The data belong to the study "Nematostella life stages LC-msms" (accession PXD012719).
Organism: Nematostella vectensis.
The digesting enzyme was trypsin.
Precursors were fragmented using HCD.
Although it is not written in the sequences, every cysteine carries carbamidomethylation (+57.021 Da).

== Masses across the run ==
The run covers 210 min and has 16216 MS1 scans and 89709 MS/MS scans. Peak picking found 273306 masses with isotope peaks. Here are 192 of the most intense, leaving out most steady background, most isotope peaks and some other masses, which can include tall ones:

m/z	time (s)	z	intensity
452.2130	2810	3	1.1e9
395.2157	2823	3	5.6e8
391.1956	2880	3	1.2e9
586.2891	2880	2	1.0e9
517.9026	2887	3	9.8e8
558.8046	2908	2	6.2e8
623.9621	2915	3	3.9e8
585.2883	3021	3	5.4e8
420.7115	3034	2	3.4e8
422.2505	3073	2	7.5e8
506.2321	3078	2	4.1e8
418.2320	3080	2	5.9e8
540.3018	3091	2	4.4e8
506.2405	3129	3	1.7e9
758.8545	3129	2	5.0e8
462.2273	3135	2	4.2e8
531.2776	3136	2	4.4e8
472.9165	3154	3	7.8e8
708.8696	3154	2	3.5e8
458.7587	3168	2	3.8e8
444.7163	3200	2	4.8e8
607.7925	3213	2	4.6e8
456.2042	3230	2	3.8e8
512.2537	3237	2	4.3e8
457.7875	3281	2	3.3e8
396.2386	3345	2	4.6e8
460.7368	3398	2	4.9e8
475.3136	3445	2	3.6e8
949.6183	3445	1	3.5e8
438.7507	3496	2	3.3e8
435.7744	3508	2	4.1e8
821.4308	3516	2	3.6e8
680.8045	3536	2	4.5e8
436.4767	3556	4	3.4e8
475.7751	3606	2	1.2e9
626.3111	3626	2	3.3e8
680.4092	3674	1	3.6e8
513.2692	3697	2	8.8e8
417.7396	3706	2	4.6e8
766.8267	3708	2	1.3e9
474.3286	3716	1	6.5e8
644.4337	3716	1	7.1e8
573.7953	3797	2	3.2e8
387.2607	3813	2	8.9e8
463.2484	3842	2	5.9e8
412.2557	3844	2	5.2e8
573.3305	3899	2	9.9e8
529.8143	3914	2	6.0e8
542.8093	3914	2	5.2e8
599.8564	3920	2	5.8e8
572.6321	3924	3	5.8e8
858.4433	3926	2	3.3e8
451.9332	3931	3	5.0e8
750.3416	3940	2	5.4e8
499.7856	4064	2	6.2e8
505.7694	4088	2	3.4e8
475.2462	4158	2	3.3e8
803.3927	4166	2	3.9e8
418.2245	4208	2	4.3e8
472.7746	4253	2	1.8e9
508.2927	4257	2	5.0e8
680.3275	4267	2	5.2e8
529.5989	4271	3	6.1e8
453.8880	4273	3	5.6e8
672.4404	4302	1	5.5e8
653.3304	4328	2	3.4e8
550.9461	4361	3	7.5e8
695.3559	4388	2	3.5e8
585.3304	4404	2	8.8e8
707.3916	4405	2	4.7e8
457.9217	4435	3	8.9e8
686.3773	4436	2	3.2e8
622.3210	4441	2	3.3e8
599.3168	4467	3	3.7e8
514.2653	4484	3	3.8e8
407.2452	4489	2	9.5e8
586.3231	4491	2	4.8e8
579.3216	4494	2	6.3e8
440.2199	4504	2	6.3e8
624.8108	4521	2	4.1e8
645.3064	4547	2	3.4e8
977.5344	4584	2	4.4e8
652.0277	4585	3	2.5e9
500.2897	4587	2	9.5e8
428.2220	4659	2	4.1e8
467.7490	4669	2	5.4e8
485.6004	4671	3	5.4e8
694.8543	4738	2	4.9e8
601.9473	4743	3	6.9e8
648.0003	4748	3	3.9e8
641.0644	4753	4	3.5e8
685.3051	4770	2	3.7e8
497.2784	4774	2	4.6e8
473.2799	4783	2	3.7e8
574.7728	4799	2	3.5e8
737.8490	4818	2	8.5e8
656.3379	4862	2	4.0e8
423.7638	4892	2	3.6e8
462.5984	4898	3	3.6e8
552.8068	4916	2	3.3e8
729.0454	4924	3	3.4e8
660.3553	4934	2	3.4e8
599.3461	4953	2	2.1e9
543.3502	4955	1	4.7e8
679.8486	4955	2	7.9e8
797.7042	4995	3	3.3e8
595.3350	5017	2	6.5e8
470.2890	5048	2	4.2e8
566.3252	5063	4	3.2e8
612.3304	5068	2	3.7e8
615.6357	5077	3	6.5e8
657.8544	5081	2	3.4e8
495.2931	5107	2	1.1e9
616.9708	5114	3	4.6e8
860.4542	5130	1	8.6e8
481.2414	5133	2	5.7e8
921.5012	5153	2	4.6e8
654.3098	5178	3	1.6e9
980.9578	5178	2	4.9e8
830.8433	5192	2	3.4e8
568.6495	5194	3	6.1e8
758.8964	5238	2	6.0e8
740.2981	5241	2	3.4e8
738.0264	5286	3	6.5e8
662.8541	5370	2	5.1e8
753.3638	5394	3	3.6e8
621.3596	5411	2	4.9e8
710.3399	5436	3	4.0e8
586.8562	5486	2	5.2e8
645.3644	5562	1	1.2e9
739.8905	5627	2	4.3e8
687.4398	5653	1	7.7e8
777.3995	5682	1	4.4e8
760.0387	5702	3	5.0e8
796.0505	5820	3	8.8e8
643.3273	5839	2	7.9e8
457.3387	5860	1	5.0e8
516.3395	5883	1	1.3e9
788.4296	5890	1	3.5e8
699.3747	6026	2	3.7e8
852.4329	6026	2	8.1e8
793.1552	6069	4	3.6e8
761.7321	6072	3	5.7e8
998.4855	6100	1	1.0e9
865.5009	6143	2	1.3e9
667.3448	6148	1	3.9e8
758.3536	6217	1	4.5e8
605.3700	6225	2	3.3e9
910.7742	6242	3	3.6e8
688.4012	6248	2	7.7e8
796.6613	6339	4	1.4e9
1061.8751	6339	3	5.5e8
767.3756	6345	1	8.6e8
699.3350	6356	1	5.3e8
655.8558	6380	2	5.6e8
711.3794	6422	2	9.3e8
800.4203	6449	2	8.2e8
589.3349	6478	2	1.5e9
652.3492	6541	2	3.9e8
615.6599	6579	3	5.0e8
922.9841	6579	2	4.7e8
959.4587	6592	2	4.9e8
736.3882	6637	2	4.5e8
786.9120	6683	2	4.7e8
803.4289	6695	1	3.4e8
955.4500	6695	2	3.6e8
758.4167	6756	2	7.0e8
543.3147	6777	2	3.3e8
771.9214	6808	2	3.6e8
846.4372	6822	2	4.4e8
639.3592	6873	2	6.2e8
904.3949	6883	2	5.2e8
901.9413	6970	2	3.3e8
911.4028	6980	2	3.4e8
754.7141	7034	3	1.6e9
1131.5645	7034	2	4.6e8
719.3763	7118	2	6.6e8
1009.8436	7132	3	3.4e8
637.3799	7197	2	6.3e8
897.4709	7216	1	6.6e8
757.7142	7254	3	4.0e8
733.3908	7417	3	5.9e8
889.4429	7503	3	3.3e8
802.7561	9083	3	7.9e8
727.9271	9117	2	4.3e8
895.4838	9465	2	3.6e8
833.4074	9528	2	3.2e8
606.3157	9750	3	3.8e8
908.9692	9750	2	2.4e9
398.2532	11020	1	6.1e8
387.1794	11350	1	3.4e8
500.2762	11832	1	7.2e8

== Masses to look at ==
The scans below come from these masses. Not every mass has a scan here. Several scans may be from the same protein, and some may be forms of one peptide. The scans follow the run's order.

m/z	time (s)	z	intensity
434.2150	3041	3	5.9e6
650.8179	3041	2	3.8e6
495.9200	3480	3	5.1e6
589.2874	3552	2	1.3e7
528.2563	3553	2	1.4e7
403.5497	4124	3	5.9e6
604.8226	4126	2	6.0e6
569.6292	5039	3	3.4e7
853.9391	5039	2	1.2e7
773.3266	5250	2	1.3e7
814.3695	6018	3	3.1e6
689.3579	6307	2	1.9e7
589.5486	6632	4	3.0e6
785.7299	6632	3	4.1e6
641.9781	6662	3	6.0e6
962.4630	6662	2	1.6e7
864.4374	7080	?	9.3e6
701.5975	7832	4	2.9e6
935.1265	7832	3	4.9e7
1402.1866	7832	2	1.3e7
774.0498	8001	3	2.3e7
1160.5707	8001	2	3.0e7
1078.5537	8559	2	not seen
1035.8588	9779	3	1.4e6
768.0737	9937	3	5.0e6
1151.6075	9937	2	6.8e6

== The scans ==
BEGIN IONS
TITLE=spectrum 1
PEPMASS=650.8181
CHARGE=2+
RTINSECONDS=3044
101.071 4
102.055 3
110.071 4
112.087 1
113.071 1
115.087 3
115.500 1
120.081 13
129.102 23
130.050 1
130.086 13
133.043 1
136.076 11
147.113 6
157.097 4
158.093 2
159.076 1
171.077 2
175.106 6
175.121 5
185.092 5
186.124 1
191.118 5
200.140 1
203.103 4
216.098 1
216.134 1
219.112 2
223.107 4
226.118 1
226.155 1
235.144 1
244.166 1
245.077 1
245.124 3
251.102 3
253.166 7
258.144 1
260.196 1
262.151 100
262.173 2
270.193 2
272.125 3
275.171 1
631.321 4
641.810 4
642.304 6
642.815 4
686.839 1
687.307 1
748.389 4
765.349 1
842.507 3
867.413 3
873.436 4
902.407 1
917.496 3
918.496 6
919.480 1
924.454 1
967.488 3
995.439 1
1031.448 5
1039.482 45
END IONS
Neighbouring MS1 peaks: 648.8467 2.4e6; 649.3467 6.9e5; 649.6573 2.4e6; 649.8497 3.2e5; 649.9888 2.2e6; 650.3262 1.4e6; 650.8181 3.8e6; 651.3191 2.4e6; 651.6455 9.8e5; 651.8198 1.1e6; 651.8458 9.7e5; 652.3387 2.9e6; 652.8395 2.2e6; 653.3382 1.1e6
Labelled peaks:
y1 175.121
y2 262.151
y5 687.307
y7 902.407
y8 1031.448
b2 270.193
b7 924.454
b8 1039.482
y1-NH3 158.093
y2-NH3 245.124
b2-NH3 253.166
p-H2O^2 641.810
p-NH3^2 642.304
internal-NT 216.098
imm E 102.055
imm R-NH3 112.087
imm F 120.081
imm Y 136.076
Candidates, best first:
* LRENTFYDSR: 0.99
Protein: Clathrin heavy chain (NEMVEDRAFT_v1g163153, A7RVC0)

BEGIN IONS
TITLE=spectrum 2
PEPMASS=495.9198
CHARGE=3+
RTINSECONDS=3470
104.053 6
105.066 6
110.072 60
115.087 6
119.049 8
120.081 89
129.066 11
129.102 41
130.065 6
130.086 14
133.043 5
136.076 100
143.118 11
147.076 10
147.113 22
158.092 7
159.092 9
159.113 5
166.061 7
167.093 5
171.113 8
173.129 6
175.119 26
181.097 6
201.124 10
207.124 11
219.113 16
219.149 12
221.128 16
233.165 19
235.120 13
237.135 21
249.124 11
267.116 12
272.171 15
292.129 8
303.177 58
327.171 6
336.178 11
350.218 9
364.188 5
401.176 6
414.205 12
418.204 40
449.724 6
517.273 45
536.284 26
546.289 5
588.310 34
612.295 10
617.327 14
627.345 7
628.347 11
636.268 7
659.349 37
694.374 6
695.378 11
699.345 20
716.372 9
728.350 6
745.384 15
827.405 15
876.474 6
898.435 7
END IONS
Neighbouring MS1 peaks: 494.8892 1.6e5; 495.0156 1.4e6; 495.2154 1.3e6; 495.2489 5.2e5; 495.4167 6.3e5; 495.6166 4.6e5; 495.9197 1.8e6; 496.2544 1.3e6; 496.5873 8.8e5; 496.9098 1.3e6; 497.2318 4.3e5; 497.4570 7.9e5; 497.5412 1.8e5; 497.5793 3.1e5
Labelled peaks:
y1 175.119
y3 303.177
y4 418.204
y5 517.273
y6 588.310
y7 659.349
b2 237.135
b3 350.218
b5 536.284
b6 699.345
b7 827.405
b7^2 414.205
b8 898.435
b8^2 449.724
y1-NH3 158.092
y4-NH3 401.176
internal-GA 129.066
internal-LG-CO 143.118
internal-LG 171.113
internal-YQ 292.129
imm H 110.072
imm Y 136.076
Candidates, best first:
* VHLGEYQAAVDGAR: 0.99
Protein: Clathrin heavy chain (NEMVEDRAFT_v1g163153, A7RVC0)

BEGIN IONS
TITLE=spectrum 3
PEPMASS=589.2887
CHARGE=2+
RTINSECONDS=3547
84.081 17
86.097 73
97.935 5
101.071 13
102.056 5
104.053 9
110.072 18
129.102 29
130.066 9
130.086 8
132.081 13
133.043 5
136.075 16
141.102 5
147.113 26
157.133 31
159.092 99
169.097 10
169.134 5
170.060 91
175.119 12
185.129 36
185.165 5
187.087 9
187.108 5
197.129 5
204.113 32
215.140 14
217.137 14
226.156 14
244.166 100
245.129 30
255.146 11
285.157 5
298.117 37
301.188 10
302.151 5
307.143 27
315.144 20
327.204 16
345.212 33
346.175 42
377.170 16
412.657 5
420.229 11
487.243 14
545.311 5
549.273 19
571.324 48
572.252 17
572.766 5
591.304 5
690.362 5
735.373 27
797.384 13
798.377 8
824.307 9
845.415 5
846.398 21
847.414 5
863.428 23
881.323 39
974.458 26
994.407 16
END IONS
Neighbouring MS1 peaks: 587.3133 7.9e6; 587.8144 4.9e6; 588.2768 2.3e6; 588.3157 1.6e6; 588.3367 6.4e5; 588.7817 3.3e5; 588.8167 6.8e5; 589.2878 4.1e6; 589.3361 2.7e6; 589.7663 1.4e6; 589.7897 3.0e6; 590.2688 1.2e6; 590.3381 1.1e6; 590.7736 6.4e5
Labelled peaks:
y1 147.113
y2 307.143
y3 420.229
y4 549.273
y6 735.373
y7 863.428
b2 315.144
y1-H2O 129.102
y1-NH3 130.086
y7-H2O 845.415
y7-NH3 846.398
y8-NH3 974.458
y8-H2O^2 487.243
b2-NH3 298.117
imm K-NH3 84.081
imm L/I 86.097
imm Q 101.071
imm E 102.056
imm C(cam) 133.043
imm W 159.092
Candidates, best first:
* WQQSVELCK: 0.99
Protein: Clathrin heavy chain (NEMVEDRAFT_v1g163153, A7RVC0)

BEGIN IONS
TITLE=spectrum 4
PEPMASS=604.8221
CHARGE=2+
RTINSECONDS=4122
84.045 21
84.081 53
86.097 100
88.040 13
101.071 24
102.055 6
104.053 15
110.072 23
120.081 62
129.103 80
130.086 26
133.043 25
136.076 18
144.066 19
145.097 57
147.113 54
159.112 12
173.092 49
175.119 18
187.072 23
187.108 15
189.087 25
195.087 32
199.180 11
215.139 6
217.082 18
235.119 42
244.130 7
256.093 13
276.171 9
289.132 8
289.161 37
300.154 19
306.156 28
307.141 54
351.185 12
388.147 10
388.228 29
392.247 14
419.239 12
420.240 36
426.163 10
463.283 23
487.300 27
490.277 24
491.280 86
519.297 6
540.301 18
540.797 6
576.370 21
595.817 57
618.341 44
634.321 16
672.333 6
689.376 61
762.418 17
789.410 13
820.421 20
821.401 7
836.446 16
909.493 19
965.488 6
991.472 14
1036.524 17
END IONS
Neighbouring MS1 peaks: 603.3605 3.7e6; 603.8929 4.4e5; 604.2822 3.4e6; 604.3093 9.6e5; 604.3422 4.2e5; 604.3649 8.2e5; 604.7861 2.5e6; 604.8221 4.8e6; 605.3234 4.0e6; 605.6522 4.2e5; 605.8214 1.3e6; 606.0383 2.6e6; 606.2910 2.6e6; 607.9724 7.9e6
Labelled peaks:
y1 147.113
y2 307.141
y4 519.297
y5 634.321
y6 762.418
y7 909.493
y9^2 540.301
b2 187.072
b3 300.154
b7 789.410
y1-H2O 129.103
y1-NH3 130.086
y2-H2O 289.132
b6-H2O 672.333
a1 102.055
p-H2O^2 595.817
imm E-H2O 84.045
imm K-NH3 84.081
imm L/I 86.097
imm D 88.040
imm F 120.081
imm C(cam) 133.043
Candidates, best first:
* EGLFKDVICK: 0.99
Protein: Clathrin heavy chain (NEMVEDRAFT_v1g163153, A7RVC0)

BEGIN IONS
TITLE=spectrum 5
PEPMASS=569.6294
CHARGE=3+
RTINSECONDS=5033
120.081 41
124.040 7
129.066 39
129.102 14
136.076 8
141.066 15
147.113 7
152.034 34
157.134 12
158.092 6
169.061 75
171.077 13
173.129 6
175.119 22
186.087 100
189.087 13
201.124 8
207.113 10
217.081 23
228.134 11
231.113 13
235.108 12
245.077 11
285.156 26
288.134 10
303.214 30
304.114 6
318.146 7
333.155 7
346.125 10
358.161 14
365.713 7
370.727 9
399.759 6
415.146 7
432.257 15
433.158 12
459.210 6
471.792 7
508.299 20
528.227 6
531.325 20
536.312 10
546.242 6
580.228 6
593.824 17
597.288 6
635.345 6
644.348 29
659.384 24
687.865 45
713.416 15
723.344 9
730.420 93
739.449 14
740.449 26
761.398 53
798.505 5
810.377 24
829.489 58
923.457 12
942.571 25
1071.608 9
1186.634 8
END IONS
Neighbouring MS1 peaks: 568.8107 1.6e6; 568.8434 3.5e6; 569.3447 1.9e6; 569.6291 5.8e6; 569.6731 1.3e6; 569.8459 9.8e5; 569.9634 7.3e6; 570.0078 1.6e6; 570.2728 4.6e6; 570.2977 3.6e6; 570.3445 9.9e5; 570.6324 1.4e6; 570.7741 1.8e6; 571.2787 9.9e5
Labelled peaks:
y1 175.119
y2 303.214
y3 432.257
y4 531.325
y5 659.384
y6 730.420
y6^2 365.713
y7 829.489
y8 942.571
y8^2 471.792
y9 1071.608
y9^2 536.312
y10 1186.634
y10^2 593.824
y11^2 644.348
y12^2 687.865
y13^2 761.398
b2 186.087
b3 333.155
y11-H2O^2 635.345
b2-NH3 169.061
a2 158.092
internal-ST-H2O 171.077
internal-ST 189.087
internal-FS-CO 207.113
internal-TD 217.081
internal-QV 228.134
internal-FS 235.108
internal-DE 245.077
internal-STD 304.114
internal-TDE 346.125
internal-DEL 358.161
internal-STDE 433.158
internal-TDEL 459.210
imm F 120.081
Candidates, best first:
* GQFSTDELVAQVEKR: 0.99
Protein: Clathrin heavy chain (NEMVEDRAFT_v1g163153, A7RVC0)

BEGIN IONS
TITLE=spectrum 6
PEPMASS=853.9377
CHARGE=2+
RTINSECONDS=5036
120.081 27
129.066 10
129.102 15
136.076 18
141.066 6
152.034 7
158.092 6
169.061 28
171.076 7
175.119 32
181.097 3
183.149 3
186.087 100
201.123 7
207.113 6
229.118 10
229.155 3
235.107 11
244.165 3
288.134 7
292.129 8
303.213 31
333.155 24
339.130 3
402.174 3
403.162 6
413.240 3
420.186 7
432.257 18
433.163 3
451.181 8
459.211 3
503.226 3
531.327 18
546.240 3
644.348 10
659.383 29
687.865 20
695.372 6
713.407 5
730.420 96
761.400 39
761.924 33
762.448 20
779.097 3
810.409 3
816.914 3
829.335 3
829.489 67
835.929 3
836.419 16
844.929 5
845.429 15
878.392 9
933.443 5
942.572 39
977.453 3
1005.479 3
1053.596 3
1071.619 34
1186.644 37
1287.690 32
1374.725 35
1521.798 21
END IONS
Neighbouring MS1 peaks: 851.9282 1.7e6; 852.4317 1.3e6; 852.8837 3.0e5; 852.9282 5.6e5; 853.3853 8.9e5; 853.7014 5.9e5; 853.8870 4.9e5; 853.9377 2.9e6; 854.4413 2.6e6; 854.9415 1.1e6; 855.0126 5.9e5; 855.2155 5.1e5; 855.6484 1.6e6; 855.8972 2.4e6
The same neutral mass as scan 5, at another charge and at about the same time. Shared peaks include scan 5's y6, y7, y8, y9, y10, y11^2, y12^2 and y13^2.
Labelled peaks:
y1 175.119
y2 303.213
y3 432.257
y4 531.327
y5 659.383
y6 730.420
y7 829.489
y8 942.572
y9 1071.619
y10 1186.644
y11 1287.690
y11^2 644.348
y12 1374.725
y12^2 687.865
y13 1521.798
y13^2 761.400
b2 186.087
b3 333.155
b4 420.186
b8 878.392
b9 977.453
y9-H2O 1053.596
y14-NH3^2 816.914
b2-NH3 169.061
b4-H2O 402.174
b4-NH3 403.162
b5-H2O 503.226
a2 158.092
p-H2O^2 844.929
p-NH3^2 845.429
internal-VE-CO 201.123
internal-FS-CO 207.113
internal-VE 229.118
internal-FS 235.107
internal-ELVA 413.240
internal-FSTD 451.181
internal-TDEL 459.211
imm F 120.081
Candidates, best first:
* GQFSTDELVAQVEKR: 0.99
Protein: Clathrin heavy chain (NEMVEDRAFT_v1g163153, A7RVC0)

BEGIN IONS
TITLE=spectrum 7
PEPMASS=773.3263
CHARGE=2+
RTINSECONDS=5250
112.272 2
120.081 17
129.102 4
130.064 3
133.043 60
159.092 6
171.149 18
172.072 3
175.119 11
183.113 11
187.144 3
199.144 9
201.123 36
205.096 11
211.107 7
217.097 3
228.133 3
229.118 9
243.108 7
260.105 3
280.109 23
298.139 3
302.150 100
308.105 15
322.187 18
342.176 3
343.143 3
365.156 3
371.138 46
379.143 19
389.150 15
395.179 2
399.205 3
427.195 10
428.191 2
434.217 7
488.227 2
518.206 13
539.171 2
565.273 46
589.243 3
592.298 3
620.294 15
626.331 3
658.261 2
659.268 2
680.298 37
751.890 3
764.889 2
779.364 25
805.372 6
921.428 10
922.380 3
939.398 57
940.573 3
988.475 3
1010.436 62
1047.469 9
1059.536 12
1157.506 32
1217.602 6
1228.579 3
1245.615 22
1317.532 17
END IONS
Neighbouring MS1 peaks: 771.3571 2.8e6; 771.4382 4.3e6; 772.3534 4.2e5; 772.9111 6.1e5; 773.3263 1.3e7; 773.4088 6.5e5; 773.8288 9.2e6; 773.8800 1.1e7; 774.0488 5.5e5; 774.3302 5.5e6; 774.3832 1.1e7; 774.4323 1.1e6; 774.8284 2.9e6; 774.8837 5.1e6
Labelled peaks:
y1 175.119
y2 322.187
y5 565.273
y6 680.298
y7 779.364
y8 939.398
y9 1010.436
y10 1157.506
y11 1317.532
y11^2 659.268
b2 229.118
b3 389.150
y8-NH3 922.380
b2-H2O 211.107
b3-H2O 371.138
b4-H2O 518.206
b5-H2O 589.243
a2 201.123
internal-VC 260.105
internal-CF-CO 280.109
internal-CF 308.105
internal-CFA 379.143
internal-CFAC 539.171
imm F 120.081
imm C(cam) 133.043
Candidates, best first:
* EVCFACVDGGEFR: 0.99
Protein: Clathrin heavy chain (NEMVEDRAFT_v1g163153, A7RVC0)

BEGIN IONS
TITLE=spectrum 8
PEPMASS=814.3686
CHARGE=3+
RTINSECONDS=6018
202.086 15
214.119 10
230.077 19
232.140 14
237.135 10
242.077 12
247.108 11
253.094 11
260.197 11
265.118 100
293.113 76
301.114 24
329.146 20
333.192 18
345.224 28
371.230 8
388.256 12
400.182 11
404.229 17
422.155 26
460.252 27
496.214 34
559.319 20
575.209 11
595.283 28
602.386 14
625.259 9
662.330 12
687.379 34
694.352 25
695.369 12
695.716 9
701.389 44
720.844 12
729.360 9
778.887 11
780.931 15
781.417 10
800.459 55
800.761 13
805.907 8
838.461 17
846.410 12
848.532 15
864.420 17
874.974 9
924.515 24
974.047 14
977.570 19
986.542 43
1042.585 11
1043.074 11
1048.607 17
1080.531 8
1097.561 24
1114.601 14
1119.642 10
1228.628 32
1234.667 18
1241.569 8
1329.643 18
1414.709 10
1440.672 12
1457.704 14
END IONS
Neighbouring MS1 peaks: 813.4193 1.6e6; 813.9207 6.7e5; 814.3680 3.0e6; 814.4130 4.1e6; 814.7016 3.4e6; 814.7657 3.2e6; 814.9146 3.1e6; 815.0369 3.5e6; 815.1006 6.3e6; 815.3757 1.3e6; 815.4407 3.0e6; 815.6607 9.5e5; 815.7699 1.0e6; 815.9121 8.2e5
Labelled peaks:
y2 333.192
y3 404.229
y7 838.461
y9 1097.561
y11 1329.643
y12 1457.704
y12^2 729.360
y13^2 778.887
b2 293.113
b3 422.155
y9-NH3 1080.531
y12-NH3 1440.672
y12-NH3^2 720.844
a2 265.118
internal-DNA 301.114
internal-DNAV 400.182
Candidates, best first:
* YEEYDNAVQTMMQHPTVAWK: 0.99
Protein: Clathrin heavy chain (NEMVEDRAFT_v1g163153, A7RVC0)

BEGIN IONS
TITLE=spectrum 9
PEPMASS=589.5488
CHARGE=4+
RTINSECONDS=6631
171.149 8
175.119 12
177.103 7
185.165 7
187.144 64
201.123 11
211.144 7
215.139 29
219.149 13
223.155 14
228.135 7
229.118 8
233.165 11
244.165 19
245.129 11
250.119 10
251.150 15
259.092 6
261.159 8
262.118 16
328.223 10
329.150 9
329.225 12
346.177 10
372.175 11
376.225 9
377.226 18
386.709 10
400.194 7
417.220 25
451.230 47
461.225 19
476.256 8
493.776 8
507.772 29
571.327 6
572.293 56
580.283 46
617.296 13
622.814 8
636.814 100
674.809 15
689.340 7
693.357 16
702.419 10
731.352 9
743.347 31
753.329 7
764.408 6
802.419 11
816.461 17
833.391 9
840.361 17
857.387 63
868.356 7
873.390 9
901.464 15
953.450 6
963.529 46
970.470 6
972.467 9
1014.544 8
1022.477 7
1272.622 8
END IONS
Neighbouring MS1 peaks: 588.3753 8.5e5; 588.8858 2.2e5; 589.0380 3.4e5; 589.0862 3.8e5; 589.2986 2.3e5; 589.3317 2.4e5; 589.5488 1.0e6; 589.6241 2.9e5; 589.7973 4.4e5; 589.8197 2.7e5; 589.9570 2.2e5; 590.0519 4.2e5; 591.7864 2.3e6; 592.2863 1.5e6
Labelled peaks:
y1 175.119
y3 417.220
y4 580.283
y5 743.347
y5^2 372.175
y6 857.387
y7 970.470
b2 251.150
b7^2 386.709
b8^2 451.230
b9 1014.544
b9^2 507.772
b10^2 572.293
b11 1272.622
b11^2 636.814
b12^2 693.357
y3-NH3 400.194
y6-NH3 840.361
y7-NH3 953.450
a2 223.155
internal-IN 228.135
internal-EE 259.092
Candidates, best first:
* HIVVHADELEELINYYQNR: 0.99
Protein: Clathrin heavy chain (NEMVEDRAFT_v1g163153, A7RVC0)

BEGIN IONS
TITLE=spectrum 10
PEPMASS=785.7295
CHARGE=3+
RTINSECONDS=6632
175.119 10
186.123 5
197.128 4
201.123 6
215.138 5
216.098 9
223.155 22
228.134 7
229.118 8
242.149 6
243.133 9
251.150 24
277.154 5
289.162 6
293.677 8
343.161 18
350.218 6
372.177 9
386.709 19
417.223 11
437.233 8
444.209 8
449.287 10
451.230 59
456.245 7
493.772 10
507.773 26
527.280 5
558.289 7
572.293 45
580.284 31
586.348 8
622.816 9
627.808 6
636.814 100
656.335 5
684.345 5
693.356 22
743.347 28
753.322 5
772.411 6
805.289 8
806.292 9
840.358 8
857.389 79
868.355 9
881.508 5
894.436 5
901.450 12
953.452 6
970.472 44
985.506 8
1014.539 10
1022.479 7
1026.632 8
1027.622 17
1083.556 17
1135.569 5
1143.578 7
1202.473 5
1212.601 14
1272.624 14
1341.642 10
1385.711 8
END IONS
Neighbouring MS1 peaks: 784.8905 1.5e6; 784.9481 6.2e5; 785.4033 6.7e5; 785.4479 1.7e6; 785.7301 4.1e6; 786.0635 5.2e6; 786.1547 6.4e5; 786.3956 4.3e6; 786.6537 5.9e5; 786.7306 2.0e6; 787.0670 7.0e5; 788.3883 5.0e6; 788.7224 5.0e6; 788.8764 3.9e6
The same neutral mass as scan 9, in a different charge state and at about the same time. Shared peaks include scan 9's b12^2, y1, y3, y4, y5, y5^2, y6 and y7.
Labelled peaks:
y1 175.119
y2 289.162
y3 417.223
y4 580.284
y5 743.347
y5^2 372.177
y6 857.389
y7 970.472
y8 1083.556
y9 1212.601
y10 1341.642
b2 251.150
b3 350.218
b4 449.287
b5 586.348
b5^2 293.677
b7 772.411
b7^2 386.709
b8 901.450
b8^2 451.230
b9 1014.539
b9^2 507.773
b10 1143.578
b10^2 572.293
b11 1272.624
b11^2 636.814
b12 1385.711
b12^2 693.356
y6-NH3 840.358
y7-NH3 953.452
b11-H2O^2 627.808
b12-H2O^2 684.345
a2 223.155
internal-EL-CO 215.138
internal-IN 228.134
internal-EL 243.133
Candidates, best first:
* HIVVHADELEELINYYQNR: 0.99
Protein: Clathrin heavy chain (NEMVEDRAFT_v1g163153, A7RVC0)

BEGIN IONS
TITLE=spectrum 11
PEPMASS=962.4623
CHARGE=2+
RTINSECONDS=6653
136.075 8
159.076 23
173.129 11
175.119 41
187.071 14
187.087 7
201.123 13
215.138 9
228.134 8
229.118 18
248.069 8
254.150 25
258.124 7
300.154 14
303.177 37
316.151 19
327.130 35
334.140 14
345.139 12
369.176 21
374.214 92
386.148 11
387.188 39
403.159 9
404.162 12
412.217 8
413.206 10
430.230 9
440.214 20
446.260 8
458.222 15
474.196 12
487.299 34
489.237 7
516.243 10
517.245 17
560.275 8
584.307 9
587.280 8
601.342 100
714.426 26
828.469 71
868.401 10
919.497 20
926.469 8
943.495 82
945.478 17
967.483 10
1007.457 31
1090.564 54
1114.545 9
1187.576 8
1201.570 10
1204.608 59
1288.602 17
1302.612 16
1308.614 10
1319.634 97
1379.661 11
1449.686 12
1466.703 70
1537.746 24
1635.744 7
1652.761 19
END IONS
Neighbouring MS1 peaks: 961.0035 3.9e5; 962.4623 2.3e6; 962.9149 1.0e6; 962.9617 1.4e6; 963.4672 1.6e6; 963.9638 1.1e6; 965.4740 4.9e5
Labelled peaks:
y1 175.119
y2 303.177
y3 374.214
y4 487.299
y5 601.342
y6 714.426
y7 828.469
y8 943.495
y9 1090.564
y10 1204.608
y11 1319.634
y12 1466.703
y13 1537.746
y14 1652.761
b2 159.076
b4 387.188
b5 458.222
y8-NH3 926.469
y10-NH3 1187.576
y11-NH3 1302.612
y12-NH3 1449.686
y14-NH3 1635.744
b3-H2O 254.150
b4-H2O 369.176
b5-H2O 440.214
b6-H2O 587.280
a5 430.230
internal-SI-CO 173.129
internal-DA 187.071
internal-SI 201.123
internal-NI 228.134
internal-ID 229.118
internal-IDA 300.154
internal-SID 316.151
internal-DAF 334.140
Candidates, best first:
* ASIDAFDNFDNINLAQR: 0.99
Protein: Clathrin heavy chain (NEMVEDRAFT_v1g163153, A7RVC0)

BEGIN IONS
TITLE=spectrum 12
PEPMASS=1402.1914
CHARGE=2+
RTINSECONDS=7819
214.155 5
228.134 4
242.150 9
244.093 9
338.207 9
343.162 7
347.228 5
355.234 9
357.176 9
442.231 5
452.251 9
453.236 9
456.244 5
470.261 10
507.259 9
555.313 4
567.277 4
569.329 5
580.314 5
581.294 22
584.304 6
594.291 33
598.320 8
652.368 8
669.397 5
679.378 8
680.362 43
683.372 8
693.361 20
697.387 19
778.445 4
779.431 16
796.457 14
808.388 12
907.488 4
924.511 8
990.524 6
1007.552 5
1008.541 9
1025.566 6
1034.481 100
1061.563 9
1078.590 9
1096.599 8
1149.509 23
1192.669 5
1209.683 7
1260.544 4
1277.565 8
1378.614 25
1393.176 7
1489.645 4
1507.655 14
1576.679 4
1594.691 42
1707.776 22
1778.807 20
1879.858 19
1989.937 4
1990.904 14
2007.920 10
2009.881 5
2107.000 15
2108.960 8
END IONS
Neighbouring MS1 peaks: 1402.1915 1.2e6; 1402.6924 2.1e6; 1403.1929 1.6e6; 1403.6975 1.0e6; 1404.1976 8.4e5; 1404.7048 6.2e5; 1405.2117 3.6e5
Labelled peaks:
y3 347.228
y4 507.259
y5 594.291
y6 693.361
y7 808.388
y9 1034.481
y10 1149.509
y11 1277.565
y12 1378.614
y13 1507.655
y14 1594.691
y15 1707.776
y16 1778.807
y17 1879.858
y18 2007.920
y19 2107.000
b2 242.150
b3 355.234
b4 470.261
b5 598.320
b6 697.387
b7 796.457
b8 924.511
b9 1025.566
b10 1096.599
b11 1209.683
y11-NH3 1260.544
y13-H2O 1489.645
y14-H2O 1576.679
y18-NH3 1990.904
b3-NH3 338.207
b4-H2O 452.251
b4-NH3 453.236
b5-H2O 580.314
b5-NH3 581.294
b6-H2O 679.378
b6-NH3 680.362
b7-H2O 778.445
b7-NH3 779.431
b8-NH3 907.488
b9-H2O 1007.552
b9-NH3 1008.541
b10-H2O 1078.590
a2 214.155
a6 669.397
p-H2O^2 1393.176
internal-QV 228.134
internal-DQ 244.093
internal-DQV 343.162
internal-IDQ 357.176
internal-DQVV 442.231
internal-IDQV 456.244
Candidates, best first:
* QLIDQVVQTALSETQDPEDVSCTVK: 0.99
Protein: Clathrin heavy chain (NEMVEDRAFT_v1g163153, A7RVC0)

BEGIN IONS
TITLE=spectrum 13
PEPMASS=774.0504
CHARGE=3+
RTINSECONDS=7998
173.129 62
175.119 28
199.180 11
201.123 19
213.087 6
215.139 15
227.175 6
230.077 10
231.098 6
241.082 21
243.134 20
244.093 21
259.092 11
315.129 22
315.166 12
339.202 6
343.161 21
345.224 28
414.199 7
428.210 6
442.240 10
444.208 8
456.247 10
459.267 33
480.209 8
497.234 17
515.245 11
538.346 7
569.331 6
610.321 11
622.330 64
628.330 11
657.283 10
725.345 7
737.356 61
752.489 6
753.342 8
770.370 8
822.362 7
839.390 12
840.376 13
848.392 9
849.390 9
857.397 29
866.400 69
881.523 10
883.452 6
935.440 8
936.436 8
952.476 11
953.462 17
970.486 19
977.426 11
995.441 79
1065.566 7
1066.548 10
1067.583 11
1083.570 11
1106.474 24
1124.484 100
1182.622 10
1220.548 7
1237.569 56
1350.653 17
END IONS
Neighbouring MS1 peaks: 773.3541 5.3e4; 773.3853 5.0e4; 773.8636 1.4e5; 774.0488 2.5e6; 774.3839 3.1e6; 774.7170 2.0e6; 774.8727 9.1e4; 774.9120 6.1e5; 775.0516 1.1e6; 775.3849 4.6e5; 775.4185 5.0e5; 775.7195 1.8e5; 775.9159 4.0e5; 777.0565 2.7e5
Labelled peaks:
y1 175.119
y3 345.224
y4 459.267
y5 622.330
y6 737.356
y7 866.400
y8 995.441
y9 1124.484
y10 1237.569
y11 1350.653
b2 201.123
b3 315.166
b4 444.208
b5 515.245
b6 628.330
b8 857.397
b9 970.486
b10 1083.570
y4-NH3 442.240
y7-H2O 848.392
y8-H2O 977.426
y9-H2O 1106.474
y10-NH3 1220.548
b5-H2O 497.234
b6-H2O 610.321
b7-NH3 725.345
b8-H2O 839.390
b8-NH3 840.376
b9-H2O 952.476
b9-NH3 953.462
b10-H2O 1065.566
b10-NH3 1066.548
a2 173.129
internal-LL-CO 199.180
internal-IE-CO 215.139
internal-LL 227.175
internal-ND 230.077
internal-EE-CO 231.098
internal-EE-H2O 241.082
internal-IE 243.134
internal-NE 244.093
internal-EE 259.092
internal-NEA 315.129
internal-LND 343.161
internal-ALND 414.199
internal-LNDL 456.247
y7-H2O+i 849.390
Candidates, best first:
* SINEALNDLLIEEEDYNGLR: 0.99
Protein: Clathrin heavy chain (NEMVEDRAFT_v1g163153, A7RVC0)

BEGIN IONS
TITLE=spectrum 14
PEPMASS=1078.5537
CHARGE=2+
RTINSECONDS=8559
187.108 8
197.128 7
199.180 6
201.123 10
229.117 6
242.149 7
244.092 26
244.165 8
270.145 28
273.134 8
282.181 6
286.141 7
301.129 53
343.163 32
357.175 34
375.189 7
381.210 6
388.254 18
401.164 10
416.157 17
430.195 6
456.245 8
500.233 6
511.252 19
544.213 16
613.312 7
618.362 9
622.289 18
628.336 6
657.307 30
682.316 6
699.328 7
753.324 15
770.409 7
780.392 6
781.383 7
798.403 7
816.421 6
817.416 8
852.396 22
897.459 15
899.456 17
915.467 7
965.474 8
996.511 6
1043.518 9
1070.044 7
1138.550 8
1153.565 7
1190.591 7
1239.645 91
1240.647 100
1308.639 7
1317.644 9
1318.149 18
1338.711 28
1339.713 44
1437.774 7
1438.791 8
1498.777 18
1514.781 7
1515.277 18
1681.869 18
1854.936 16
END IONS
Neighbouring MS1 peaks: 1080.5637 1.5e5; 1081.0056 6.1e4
Labelled peaks:
y3 381.210
y6 770.409
y7 899.456
y16 1854.936
y17^2 996.511
b2 301.129
b3 416.157
b4 544.213
b5 657.307
b13 1498.777
a2 273.134
Candidates, best first:
* YHDQLSTNALIELFESFK picked at isotope +1: 0.90
Protein: Clathrin heavy chain (NEMVEDRAFT_v1g163153, A7RVC0)

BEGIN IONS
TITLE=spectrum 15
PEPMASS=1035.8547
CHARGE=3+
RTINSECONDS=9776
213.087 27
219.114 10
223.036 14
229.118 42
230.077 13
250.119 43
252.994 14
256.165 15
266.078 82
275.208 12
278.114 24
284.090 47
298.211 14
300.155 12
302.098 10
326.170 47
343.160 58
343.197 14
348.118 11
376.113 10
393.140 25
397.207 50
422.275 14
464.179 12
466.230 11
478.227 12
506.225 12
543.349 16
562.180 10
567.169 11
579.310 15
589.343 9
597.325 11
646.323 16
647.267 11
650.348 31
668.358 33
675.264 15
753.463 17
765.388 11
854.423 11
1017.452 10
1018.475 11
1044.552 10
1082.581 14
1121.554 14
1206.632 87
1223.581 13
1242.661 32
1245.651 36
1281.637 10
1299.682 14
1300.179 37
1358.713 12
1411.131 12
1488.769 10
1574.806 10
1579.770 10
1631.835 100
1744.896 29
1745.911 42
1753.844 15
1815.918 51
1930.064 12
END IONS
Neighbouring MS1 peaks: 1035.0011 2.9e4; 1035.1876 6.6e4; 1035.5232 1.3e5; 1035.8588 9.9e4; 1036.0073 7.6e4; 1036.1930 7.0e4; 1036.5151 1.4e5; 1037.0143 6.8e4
Labelled peaks:
y2 275.208
y3 422.275
y6 753.463
y9 1082.581
y10 1245.651
y11 1358.713
y13 1574.806
y14 1631.835
y15 1744.896
y16 1815.918
y22^2 1206.632
y24^2 1299.682
b2 229.118
b3 343.160
b4 506.225
b9 1017.452
b6-NH3 675.264
a4 478.227
internal-IAI 298.211
internal-DIA 300.155
internal-PDI 326.170
internal-ASIA 343.197
internal-DNY 393.140
internal-APDI 397.207
internal-NYDA 464.179
internal-PDIASI 597.325
y24^2+i 1300.179
y15+i 1745.911
Candidates, best first:
* LDNYDAPDIASIAIGSELYEEAFAIFKK picked at isotope +2: 0.99
Protein: Clathrin heavy chain (NEMVEDRAFT_v1g163153, A7RVC0)

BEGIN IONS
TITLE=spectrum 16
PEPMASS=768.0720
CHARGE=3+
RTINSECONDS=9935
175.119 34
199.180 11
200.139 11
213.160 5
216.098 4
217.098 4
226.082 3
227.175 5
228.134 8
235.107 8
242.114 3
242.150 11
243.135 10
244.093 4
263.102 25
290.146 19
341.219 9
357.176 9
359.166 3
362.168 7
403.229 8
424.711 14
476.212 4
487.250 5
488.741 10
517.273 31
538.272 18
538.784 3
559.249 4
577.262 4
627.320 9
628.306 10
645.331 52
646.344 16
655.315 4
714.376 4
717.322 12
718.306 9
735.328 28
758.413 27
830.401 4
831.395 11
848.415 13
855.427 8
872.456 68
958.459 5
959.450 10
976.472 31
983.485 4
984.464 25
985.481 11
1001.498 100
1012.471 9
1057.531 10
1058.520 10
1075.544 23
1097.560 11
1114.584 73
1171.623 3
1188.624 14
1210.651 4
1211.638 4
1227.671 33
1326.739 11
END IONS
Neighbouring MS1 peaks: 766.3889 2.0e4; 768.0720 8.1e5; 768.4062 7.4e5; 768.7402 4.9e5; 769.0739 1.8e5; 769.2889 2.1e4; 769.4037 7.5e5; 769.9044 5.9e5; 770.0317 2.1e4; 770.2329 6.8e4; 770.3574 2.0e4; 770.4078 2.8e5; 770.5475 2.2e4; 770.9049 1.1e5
Labelled peaks:
y1 175.119
y2 290.146
y3 403.229
y4 517.273
y5 645.331
y6 758.413
y7 872.456
y8 1001.498
y9 1114.584
y10 1227.671
y11 1326.739
b2 263.102
b3 362.168
b4 476.212
b5 577.262
b7 735.328
b8 848.415
b9 976.472
b10 1075.544
b11 1188.624
y5-H2O 627.320
y5-NH3 628.306
y7-NH3 855.427
y8-H2O 983.485
y8-NH3 984.464
y9-NH3 1097.560
y10-NH3 1210.651
b5-H2O 559.249
b7-H2O 717.322
b7-NH3 718.306
b8-H2O 830.401
b8-NH3 831.395
b9-H2O 958.459
b9-NH3 959.450
b10-H2O 1057.531
b10-NH3 1058.520
a2 235.107
internal-LI-CO 199.180
internal-QV-CO 200.139
internal-VL 213.160
internal-NT 216.098
internal-EN-H2O 226.082
internal-LI 227.175
internal-QV 228.134
internal-IQ 242.150
internal-IE 243.135
internal-EN 244.093
internal-IQV 341.219
internal-IEN 357.176
Candidates, best first:
* FDVNTSAIQVLIENIQNLDR: 0.99
Protein: Clathrin heavy chain (NEMVEDRAFT_v1g163153, A7RVC0)

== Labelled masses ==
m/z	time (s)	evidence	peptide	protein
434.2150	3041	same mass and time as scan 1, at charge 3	LRENTFYDSR	Clathrin heavy chain (A7RVC0)
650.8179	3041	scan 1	LRENTFYDSR	Clathrin heavy chain (A7RVC0)
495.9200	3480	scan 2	VHLGEYQAAVDGAR	Clathrin heavy chain (A7RVC0)
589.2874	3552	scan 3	WQQSVELCK	Clathrin heavy chain (A7RVC0)
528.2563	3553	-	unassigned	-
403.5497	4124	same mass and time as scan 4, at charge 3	EGLFKDVICK	Clathrin heavy chain (A7RVC0)
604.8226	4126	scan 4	EGLFKDVICK	Clathrin heavy chain (A7RVC0)
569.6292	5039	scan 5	GQFSTDELVAQVEKR	Clathrin heavy chain (A7RVC0)
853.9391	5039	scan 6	GQFSTDELVAQVEKR	Clathrin heavy chain (A7RVC0)
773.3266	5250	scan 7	EVCFACVDGGEFR	Clathrin heavy chain (A7RVC0)
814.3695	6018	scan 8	YEEYDNAVQTMMQHPTVAWK	Clathrin heavy chain (A7RVC0)
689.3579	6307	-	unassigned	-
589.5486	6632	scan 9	HIVVHADELEELINYYQNR	Clathrin heavy chain (A7RVC0)
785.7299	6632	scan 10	HIVVHADELEELINYYQNR	Clathrin heavy chain (A7RVC0)
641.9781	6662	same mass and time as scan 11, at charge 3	ASIDAFDNFDNINLAQR	Clathrin heavy chain (A7RVC0)
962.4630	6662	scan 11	ASIDAFDNFDNINLAQR	Clathrin heavy chain (A7RVC0)
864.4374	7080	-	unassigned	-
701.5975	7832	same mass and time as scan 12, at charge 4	QLIDQVVQTALSETQDPEDVSCTVK	Clathrin heavy chain (A7RVC0)
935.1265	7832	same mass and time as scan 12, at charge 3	QLIDQVVQTALSETQDPEDVSCTVK	Clathrin heavy chain (A7RVC0)
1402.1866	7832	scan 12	QLIDQVVQTALSETQDPEDVSCTVK	Clathrin heavy chain (A7RVC0)
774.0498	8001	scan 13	SINEALNDLLIEEEDYNGLR	Clathrin heavy chain (A7RVC0)
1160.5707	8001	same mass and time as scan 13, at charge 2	SINEALNDLLIEEEDYNGLR	Clathrin heavy chain (A7RVC0)
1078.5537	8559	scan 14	YHDQLSTNALIELFESFK picked at isotope +1	Clathrin heavy chain (A7RVC0)
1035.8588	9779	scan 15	LDNYDAPDIASIAIGSELYEEAFAIFKK picked at isotope +2	Clathrin heavy chain (A7RVC0)
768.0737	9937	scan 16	FDVNTSAIQVLIENIQNLDR	Clathrin heavy chain (A7RVC0)
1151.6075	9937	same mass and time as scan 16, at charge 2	FDVNTSAIQVLIENIQNLDR	Clathrin heavy chain (A7RVC0)

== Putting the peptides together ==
- Scans 1, 2, 3, 4, 5, 6, 7, 8, 9, 10, 11, 12, 13, 14, 15 and 16: 14 peptides of Clathrin heavy chain (NEMVEDRAFT_v1g163153, A7RVC0). These scans cover residues 690-707, 839-853, 895-904, 970-994, 1048-1095, 1233-1246, 1256-1268, 1276-1294, 1369-1398, 1463-1499 and 1522-1530 of its 1677 residues.